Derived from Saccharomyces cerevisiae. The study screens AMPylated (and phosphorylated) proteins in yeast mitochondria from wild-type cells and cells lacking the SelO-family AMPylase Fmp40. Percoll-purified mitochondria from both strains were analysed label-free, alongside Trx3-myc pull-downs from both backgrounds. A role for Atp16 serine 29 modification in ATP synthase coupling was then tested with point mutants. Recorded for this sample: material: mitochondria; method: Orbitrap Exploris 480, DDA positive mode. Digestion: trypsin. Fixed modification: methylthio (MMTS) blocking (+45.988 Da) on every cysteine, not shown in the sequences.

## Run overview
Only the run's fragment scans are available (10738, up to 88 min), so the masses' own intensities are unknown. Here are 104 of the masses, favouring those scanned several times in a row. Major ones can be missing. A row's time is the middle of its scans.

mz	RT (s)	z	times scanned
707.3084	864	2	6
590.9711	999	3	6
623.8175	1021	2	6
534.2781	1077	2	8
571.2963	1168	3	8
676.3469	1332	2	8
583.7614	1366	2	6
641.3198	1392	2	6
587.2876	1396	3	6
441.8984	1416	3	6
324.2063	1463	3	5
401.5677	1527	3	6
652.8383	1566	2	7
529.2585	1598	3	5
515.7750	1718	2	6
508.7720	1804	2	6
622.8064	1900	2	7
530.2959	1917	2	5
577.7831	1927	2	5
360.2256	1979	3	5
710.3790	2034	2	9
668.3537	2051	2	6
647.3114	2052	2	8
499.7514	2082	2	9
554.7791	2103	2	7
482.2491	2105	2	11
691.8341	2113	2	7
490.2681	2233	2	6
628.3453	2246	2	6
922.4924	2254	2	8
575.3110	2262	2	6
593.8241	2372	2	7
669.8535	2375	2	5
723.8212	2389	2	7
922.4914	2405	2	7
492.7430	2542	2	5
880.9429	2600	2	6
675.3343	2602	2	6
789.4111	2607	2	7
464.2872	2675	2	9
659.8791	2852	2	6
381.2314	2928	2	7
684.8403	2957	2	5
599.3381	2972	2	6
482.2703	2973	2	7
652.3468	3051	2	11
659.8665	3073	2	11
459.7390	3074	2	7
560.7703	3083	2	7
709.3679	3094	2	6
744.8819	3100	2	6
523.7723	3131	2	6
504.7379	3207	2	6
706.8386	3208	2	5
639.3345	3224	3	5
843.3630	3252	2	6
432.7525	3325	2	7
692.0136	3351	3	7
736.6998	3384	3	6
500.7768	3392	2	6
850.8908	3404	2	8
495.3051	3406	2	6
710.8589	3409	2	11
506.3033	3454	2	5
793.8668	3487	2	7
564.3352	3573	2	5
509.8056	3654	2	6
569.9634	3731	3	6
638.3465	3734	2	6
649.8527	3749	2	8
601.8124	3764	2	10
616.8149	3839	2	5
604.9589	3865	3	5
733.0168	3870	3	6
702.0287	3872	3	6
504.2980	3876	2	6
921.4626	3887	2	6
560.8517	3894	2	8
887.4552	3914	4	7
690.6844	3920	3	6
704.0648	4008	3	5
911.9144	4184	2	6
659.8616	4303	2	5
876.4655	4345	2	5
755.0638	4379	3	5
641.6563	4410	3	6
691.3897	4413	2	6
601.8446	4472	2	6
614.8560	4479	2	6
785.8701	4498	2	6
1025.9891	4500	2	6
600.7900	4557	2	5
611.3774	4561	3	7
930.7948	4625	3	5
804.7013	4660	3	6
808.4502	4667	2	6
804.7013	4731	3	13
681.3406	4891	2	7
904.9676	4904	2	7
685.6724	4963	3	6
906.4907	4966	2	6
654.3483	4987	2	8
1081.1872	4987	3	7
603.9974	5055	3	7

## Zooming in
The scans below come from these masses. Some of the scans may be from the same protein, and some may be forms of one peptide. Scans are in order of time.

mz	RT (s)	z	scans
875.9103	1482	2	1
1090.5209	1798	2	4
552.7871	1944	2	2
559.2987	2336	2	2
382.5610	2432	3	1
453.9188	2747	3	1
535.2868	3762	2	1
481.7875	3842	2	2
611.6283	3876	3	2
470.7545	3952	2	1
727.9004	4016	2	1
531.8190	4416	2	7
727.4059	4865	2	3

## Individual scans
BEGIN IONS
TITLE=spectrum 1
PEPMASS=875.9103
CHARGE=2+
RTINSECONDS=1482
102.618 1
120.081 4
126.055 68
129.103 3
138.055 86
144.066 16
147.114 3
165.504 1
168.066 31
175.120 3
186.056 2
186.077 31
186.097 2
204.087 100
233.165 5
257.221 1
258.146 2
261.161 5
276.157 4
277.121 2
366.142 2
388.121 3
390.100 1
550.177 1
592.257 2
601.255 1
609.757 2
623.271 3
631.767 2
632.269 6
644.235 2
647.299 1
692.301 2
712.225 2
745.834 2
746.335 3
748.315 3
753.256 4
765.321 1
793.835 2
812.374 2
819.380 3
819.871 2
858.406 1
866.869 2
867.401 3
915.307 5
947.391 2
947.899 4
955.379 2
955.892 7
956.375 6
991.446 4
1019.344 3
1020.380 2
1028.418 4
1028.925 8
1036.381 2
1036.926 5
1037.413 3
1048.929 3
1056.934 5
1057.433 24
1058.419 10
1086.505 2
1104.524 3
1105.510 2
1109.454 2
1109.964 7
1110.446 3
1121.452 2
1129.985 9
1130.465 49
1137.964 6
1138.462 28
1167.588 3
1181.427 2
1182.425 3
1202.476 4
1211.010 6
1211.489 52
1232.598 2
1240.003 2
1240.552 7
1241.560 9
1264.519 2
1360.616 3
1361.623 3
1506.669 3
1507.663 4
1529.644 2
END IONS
Annotated peaks:
- a2, 233.165
- b2, 261.161
- y2, 276.157
- y8, 991.446
- imm(F), 120.081
- p-NH3++, 867.401
- y9, 1104.524
- y1-H2O, 129.103
- y13++, 819.380
- y1, 147.114
- y11, 1361.623
- b11, 1360.616
- y12++ isotope, 746.335
- y6, 748.315
- y9-H2O, 1086.505
- y12++, 745.834
- y2-H2O, 258.146
- y10, 1232.598
- y7-H2O, 858.406
- b5, 647.299
Sequence: LFEEQLDKNNEDEK (highly likely, 90%)

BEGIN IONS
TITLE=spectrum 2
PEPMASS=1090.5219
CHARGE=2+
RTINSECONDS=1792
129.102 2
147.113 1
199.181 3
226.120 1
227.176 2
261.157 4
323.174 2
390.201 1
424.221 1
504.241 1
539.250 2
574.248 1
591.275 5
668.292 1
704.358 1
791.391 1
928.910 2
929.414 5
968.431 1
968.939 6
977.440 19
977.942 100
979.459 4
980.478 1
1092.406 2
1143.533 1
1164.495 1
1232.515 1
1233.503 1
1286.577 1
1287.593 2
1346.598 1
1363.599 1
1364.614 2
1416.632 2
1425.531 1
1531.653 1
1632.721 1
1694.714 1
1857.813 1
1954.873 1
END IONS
Annotated peaks:
- y18++, 977.440
- y18-NH3++, 968.939
- y5, 591.275
- y9, 979.459
- y2, 261.157
- a2, 199.181
- b2, 227.176
- PPQTD internal, 539.250
- y1-H2O, 129.102
- PPQ internal, 323.174
- y17++, 928.910
- y18-H2O++, 968.431
- y4, 504.241
- y1, 147.113
- PPQTDE internal, 668.292
- y7, 791.391
- y6, 704.358
- PPQT internal, 424.221
- y5-NH3, 574.248
- y12, 1286.577
- y3, 390.201
Sequence: IIPPQTDEGSYSTSISNENK (almost certain, 99%)

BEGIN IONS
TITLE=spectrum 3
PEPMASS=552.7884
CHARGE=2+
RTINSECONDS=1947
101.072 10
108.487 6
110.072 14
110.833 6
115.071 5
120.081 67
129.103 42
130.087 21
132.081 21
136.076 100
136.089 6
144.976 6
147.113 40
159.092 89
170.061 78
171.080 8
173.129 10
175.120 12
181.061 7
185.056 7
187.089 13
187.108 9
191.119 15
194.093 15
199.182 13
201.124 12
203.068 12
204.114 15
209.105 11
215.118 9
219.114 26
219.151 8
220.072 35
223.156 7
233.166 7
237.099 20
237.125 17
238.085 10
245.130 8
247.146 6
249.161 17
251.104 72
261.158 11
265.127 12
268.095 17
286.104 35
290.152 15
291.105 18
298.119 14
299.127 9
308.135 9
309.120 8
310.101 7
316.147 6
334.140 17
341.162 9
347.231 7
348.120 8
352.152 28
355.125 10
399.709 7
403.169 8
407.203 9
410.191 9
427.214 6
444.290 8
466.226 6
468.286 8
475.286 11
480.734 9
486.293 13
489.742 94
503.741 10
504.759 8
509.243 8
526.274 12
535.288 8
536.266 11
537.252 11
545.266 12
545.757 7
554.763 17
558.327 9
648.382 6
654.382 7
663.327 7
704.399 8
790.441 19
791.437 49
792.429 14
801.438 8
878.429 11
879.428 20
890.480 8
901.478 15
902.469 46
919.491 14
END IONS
Annotated peaks:
- imm(W), 159.092
- y1-H2O, 129.103
- y1, 147.113
- y1-NH3, 130.087
- y7, 790.441
- y8-NH3, 901.478
- b2-NH3, 298.119
- y4, 475.286
- imm(Q), 101.072
- y3, 347.231
Sequence: WQSLDQSIK (highly likely, 90%)

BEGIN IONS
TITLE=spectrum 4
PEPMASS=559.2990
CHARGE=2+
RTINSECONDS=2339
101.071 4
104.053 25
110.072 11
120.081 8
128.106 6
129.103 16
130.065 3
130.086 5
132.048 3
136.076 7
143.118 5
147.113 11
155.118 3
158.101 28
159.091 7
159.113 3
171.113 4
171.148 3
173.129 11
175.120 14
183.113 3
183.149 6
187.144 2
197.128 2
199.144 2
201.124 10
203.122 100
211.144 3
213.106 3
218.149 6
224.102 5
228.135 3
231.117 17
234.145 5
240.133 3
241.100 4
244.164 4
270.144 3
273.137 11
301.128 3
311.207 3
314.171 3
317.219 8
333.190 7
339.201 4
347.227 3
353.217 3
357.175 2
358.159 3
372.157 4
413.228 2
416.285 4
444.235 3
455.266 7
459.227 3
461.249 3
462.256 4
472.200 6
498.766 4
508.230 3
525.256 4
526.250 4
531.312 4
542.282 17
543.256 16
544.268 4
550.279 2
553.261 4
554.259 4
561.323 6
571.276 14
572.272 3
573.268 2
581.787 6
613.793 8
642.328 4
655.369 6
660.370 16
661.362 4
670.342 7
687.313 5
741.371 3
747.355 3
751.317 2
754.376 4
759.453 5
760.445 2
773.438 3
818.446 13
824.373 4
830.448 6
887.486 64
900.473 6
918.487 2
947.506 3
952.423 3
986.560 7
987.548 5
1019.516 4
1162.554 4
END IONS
Annotated peaks:
- a2, 203.122
- y9, 887.486
- imm(M), 104.053
- b2, 231.117
- y1-H2O, 129.103
- y1, 147.113
- y2-NH3, 201.124
- y3, 317.219
- y10, 986.560
- y2, 218.149
- y8, 830.448
- y1-NH3, 130.086
- y5, 531.312
- y4, 416.285
- DVV internal, 314.171
- b2-H2O, 213.106
- IED internal, 358.159
- y7, 773.438
- GGI internal, 228.135
- GGIE internal, 357.175
Sequence: MVGGIEDVVAK (almost certain, 99%)

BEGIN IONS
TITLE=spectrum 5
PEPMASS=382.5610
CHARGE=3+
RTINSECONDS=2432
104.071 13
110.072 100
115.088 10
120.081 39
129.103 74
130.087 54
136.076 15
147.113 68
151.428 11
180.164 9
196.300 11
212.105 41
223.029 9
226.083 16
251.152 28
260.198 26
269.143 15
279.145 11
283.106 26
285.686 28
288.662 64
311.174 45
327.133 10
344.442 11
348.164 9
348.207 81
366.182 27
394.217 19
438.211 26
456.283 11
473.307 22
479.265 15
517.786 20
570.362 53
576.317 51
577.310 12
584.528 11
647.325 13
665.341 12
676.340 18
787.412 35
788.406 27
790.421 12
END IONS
Annotated peaks:
- imm(H), 110.072
- b3, 348.207
- y1-H2O, 129.103
- y1, 147.113
- b5++, 288.662
- y1-NH3, 130.087
- y5, 570.362
- b5, 576.317
- PNV internal, 311.174
- PN internal, 212.105
- b7, 787.412
- y5++, 285.686
- LH internal, 251.152
- HLD internal, 366.182
- y2, 260.198
- y4, 473.307
- LHLD internal, 479.265
- y4-NH3, 456.283
- DPN internal, 327.133
Sequence: PLHLDPNVLK (almost certain, 99%)

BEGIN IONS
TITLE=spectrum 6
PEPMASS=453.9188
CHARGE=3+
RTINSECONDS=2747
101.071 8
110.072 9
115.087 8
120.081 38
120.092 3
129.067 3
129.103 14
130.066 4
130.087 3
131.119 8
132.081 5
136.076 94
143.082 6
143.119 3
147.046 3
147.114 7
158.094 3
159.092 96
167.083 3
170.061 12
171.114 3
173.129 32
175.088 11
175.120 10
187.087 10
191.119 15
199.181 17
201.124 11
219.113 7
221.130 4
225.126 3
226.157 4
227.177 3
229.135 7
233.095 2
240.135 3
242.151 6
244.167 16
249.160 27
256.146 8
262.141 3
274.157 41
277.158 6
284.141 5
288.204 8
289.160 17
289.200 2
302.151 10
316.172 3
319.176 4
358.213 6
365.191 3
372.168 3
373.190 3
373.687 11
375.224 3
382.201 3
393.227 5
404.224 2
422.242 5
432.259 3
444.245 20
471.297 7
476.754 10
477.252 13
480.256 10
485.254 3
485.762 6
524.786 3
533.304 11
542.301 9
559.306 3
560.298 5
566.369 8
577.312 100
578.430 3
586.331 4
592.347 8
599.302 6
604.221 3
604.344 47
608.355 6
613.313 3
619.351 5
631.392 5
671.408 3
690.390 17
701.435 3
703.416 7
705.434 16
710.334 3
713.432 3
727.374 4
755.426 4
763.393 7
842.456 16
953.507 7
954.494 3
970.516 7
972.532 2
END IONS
Annotated peaks:
- imm(Y), 136.076
- imm(F), 120.081
- a2, 249.160
- y7, 842.456
- y2, 244.167
- y1-H2O, 129.103
- y8-NH3++, 477.252
- y9-H2O++, 533.304
- y8-H2O++, 476.754
- imm(H), 110.072
- y9++, 542.301
- imm(Q), 101.071
- y1, 147.114
- y8, 970.516
- y4, 471.297
- b2, 277.158
- y3, 358.213
- y5, 608.355
- y8++, 485.762
- y2-H2O, 226.157
- y6, 755.426
- y1-NH3, 130.087
- SFHL internal, 485.254
- SFH internal, 372.168
Sequence: YLIQSFHLNPK (almost certain, 99%)

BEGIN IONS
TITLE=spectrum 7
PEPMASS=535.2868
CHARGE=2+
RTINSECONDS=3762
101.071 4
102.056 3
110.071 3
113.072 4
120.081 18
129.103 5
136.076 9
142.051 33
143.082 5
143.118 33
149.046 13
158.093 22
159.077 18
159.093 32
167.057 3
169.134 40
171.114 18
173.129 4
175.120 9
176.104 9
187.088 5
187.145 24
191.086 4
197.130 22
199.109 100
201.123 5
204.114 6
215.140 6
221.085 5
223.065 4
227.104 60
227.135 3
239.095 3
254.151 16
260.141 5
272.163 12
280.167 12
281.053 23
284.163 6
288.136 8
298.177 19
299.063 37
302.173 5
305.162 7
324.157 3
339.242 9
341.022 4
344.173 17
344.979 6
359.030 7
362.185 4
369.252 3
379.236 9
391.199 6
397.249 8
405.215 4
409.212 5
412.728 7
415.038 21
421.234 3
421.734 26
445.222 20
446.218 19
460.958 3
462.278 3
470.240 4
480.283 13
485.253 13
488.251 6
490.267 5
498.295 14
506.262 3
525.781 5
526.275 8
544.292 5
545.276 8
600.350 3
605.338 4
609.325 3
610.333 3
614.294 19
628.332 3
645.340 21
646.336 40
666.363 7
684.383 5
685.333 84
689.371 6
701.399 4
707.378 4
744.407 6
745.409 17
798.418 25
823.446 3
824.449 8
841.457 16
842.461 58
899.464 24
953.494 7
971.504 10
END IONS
Annotated peaks:
- y5, 685.333
- a2, 143.118
- y6, 798.418
- y7, 899.464
- y1-NH3, 158.093
- y4, 614.294
- b2, 171.114
- imm(F), 120.081
- b3-H2O, 254.151
- y3, 485.253
- b3, 272.163
- y1, 175.120
- imm(Y), 136.076
- y2-NH3, 305.162
- y6-NH3++, 391.199
- imm(E), 102.056
Sequence: GLTIAEYFR (almost certain, 98%)

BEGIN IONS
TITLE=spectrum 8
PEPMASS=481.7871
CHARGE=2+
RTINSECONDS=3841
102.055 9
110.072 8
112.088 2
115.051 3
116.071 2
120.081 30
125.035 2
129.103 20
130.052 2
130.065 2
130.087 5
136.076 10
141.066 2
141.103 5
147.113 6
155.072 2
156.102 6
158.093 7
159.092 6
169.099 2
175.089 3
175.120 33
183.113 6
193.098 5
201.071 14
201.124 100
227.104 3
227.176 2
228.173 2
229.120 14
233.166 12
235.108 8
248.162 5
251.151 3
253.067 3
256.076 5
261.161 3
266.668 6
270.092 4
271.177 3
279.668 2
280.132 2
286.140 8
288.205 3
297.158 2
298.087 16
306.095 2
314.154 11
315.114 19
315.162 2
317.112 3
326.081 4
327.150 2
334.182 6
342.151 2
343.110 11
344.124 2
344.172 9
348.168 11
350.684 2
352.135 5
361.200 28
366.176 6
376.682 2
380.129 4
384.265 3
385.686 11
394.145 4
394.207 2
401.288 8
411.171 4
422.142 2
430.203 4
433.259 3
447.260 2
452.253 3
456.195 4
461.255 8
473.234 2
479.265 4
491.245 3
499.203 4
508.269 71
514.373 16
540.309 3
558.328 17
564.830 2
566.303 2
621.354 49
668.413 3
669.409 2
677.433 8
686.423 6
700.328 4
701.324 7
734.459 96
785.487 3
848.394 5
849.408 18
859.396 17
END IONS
Annotated peaks:
- a2, 201.124
- y6, 734.459
- y1, 175.120
- y4, 514.373
- b2, 229.120
- imm(Y), 136.076
- y3, 401.288
- y5, 677.433
- b3, 286.140
- y1-NH3, 158.093
- y2, 288.205
- y2-NH3, 271.177
- y3-NH3, 384.265
- IGYI internal, 447.260
- imm(R-NH3), 112.088
Sequence: DIGYILLR (almost certain, 99%)

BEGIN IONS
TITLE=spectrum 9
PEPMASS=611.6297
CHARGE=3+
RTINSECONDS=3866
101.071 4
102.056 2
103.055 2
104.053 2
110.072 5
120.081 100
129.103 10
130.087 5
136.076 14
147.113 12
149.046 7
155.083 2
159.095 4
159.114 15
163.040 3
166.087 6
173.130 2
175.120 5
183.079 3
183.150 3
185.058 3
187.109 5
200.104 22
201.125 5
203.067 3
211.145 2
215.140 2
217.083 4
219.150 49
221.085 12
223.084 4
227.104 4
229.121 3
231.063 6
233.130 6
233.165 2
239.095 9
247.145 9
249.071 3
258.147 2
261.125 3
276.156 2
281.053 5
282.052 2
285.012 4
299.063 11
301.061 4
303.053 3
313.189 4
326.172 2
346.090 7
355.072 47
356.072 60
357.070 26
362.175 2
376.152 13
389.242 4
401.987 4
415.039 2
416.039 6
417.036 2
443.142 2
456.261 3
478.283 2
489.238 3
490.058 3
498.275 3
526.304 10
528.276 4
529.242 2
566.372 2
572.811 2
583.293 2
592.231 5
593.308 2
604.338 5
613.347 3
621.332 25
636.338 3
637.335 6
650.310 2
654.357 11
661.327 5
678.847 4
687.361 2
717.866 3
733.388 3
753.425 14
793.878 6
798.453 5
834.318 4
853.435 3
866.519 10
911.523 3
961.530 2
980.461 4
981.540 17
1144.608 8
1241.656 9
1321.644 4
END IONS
Annotated peaks:
- imm(F), 120.081
- a2, 219.150
- y10++, 621.332
- y8, 981.540
- y6, 753.425
- imm(Y), 136.076
- DPY internal, 376.152
- y1, 147.113
- y5, 654.357
- y7, 866.519
- y4, 526.304
- y1-H2O, 129.103
- y10, 1241.656
- b2, 247.145
- y9, 1144.608
- DDD internal, 346.090
- y5-NH3, 637.335
- PY-CO internal, 233.130
- y13++, 793.878
- DD internal, 231.063
- imm(H), 110.072
- DL-CO internal, 201.125
- b5, 592.231
- y1-NH3, 130.087
- y11++, 678.847
- b7-H2O, 834.318
- imm(Q), 101.071
- y3, 389.242
- PYDL internal, 489.238
- PY internal, 261.125
- DL internal, 229.121
- DD-CO internal, 203.067
- y5-H2O, 636.338
- b3, 362.175
- LVQH internal, 478.283
- imm(E), 102.056
- y2-H2O, 258.147
- y9++, 572.811
- y2, 276.156
- DDDP internal, 443.142
Sequence: FVDDDPYDLVQHLEK (almost certain, 99%)

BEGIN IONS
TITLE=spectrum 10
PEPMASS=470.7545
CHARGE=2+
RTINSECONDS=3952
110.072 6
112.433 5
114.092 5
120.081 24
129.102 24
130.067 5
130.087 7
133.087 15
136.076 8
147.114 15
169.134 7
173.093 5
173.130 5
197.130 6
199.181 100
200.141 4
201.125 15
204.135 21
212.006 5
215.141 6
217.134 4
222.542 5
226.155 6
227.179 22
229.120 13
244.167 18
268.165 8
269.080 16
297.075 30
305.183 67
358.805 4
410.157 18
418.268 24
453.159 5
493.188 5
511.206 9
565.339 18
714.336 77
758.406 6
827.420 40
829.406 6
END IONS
Annotated peaks:
- a2, 199.181
- y6, 714.336
- y3, 305.183
- y7, 827.420
- CF internal, 297.075
- y1-H2O, 129.102
- y4, 418.268
- imm(F), 120.081
- b2, 227.179
- y2, 204.135
- LCF internal, 410.157
- y5, 565.339
- CF-CO internal, 269.080
- y1, 147.114
- y4-NH3++, 201.125
- CFIT internal, 511.206
- y1-NH3, 130.087
- IT internal, 215.141
- IT-H2O internal, 197.130
Sequence: ILCFITGK (almost certain, 99%)

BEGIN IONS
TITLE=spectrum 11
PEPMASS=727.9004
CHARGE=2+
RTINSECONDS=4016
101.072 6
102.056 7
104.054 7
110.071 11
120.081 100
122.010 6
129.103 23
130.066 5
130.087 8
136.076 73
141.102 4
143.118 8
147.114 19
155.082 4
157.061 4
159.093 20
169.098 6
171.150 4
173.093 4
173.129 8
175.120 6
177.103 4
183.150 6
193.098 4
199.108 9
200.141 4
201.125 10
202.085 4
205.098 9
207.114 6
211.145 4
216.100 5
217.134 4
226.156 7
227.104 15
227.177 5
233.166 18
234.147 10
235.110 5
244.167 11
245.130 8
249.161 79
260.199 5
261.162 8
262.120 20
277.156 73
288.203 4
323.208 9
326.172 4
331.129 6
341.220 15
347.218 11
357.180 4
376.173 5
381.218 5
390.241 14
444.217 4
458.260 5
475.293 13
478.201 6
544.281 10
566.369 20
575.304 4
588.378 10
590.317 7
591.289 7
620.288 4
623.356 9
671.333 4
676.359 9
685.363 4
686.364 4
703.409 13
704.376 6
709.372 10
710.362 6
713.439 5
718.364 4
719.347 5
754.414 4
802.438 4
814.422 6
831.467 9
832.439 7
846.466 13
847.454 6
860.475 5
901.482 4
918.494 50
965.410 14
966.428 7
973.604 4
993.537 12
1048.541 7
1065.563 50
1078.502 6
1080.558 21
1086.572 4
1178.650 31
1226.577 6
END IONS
Annotated peaks:
- imm(F), 120.081
- a2, 249.161
- b2, 277.156
- imm(Y), 136.076
- y8, 918.494
- y9, 1065.563
- y10, 1178.650
- y1-H2O, 129.103
- y1, 147.114
- LF-CO internal, 233.166
- b3, 390.241
- y4, 475.293
- y6, 703.409
- y2, 234.147
- y5, 588.378
- LS internal, 201.125
- y7, 831.467
- y1-NH3, 130.087
- LS-CO internal, 173.129
- LF internal, 261.162
- y9-NH3, 1048.541
- FS-CO internal, 207.114
- SQD internal, 331.129
- imm(Q), 101.072
- FS internal, 235.110
- y4-NH3, 458.260
- SQ internal, 216.100
- LL internal, 227.177
- y8-NH3, 901.482
- QDI internal, 357.180
Sequence: YLLFSQDIQLSK (almost certain, 99%)

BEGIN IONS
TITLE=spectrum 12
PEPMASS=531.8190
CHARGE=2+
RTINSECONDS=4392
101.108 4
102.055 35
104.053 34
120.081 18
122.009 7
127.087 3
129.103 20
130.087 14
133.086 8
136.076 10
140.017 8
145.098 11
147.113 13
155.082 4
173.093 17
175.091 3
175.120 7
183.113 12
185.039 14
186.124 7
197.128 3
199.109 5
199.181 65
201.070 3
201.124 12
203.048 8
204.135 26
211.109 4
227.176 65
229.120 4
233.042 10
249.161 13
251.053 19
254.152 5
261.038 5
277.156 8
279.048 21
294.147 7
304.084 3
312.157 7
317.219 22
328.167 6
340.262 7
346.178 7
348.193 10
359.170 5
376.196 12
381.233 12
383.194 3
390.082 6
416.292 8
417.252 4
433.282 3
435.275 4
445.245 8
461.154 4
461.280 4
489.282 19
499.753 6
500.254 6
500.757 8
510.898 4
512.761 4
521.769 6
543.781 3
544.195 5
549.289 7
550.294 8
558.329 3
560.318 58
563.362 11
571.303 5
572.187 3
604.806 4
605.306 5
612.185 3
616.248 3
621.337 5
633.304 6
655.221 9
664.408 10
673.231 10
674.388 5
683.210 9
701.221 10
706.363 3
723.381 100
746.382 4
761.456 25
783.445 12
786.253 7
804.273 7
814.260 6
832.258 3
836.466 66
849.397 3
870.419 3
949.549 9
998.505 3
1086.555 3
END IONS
Annotated peaks: no assignments
Sequence: no peptide assigned

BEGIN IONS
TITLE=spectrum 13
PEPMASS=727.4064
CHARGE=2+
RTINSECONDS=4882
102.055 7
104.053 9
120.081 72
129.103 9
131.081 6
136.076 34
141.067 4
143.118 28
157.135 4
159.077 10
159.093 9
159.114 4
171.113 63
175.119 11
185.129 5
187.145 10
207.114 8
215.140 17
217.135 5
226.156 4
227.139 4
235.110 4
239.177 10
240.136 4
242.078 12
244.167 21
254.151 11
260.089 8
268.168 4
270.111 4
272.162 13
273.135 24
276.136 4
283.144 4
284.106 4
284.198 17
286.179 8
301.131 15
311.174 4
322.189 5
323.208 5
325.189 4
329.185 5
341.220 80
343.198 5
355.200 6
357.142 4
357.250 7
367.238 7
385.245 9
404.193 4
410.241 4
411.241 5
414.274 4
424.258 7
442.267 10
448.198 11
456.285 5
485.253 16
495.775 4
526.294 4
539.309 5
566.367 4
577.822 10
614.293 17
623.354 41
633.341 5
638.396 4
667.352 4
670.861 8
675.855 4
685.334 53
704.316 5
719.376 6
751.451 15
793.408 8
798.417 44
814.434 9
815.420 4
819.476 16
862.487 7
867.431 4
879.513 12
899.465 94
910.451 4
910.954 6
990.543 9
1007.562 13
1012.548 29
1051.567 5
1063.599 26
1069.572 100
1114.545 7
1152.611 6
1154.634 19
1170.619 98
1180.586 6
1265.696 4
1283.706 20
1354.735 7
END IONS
Against scan 7, this peptide measures about 384.24 Da heavier. Recurring here: that scan's y1, y3, y4, y5, y6 and y7.
Annotated peaks:
- y9, 1069.572
- y10, 1170.619
- y7, 899.465
- imm(F), 120.081
- b2, 171.113
- y5, 685.334
- y6, 798.417
- imm(Y), 136.076
- y8, 1012.548
- a2, 143.118
- y11, 1283.706
- LT internal, 215.140
- b3, 284.198
- y4, 614.293
- y3, 485.253
- LTG internal, 272.162
- LTG-H2O internal, 254.151
- y1, 175.119
- LT-CO internal, 187.145
- b5, 442.267
- TG internal, 159.077
- b4, 385.245
- ALT internal, 286.179
- imm(E), 102.055
- b4-H2O, 367.238
- b5-H2O, 424.258
- a4, 357.250
- y12, 1354.735
- y10-H2O, 1152.611
- TG-CO internal, 131.081
- AL internal, 185.129
- ALTG internal, 343.198
- y2, 322.189
- y9-H2O, 1051.567
- TG-H2O internal, 141.067
- ALT-H2O internal, 268.168
- AL-CO internal, 157.135
- b7-H2O, 638.396
- a5, 414.274
- y11-H2O, 1265.696
Sequence: VALTGLTIAEYFR (almost certain, 99%)

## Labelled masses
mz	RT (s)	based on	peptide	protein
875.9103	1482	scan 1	LFEEQLDKNNEDEK	TOM70
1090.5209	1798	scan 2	IIPPQTDEGSYSTSISNENK	RTN2
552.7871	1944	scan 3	WQSLDQSIK	ABF2
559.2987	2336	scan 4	MVGGIEDVVAK	ATP2
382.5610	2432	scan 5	PLHLDPNVLK	GEP3
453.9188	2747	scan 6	YLIQSFHLNPK	ALG1
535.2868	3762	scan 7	GLTIAEYFR	ATP2 (or a close relative)
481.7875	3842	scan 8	DIGYILLR	GEP3
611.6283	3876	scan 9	FVDDDPYDLVQHLEK	GEP3
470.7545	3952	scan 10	ILCFITGK	ALG1
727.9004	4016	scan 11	YLLFSQDIQLSK	GEP3
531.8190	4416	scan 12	unlabelled	-
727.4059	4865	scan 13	VALTGLTIAEYFR	ATP2

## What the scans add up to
- Scans 4, 7 and 13: 3 peptides of ATP synthase subunit beta, mitochondrial (ATP2, P00830). These scans cover residues 265-277 and 492-502 of its 511 residues. 1 of the peptides could also come from a close relative.
- Scans 5, 8, 9 and 11: 4 peptides of Genetic interactor of prohibitins 3, mitochondrial (GEP3, Q08622). These scans cover residues 62-73, 139-148, 436-443 and 532-546 of its 556 residues.
- Scans 6 and 10: 2 peptides of Chitobiosyldiphosphodolichol beta-mannosyltransferase (ALG1, P16661). These scans cover residues 209-219 and 304-311 of its 449 residues.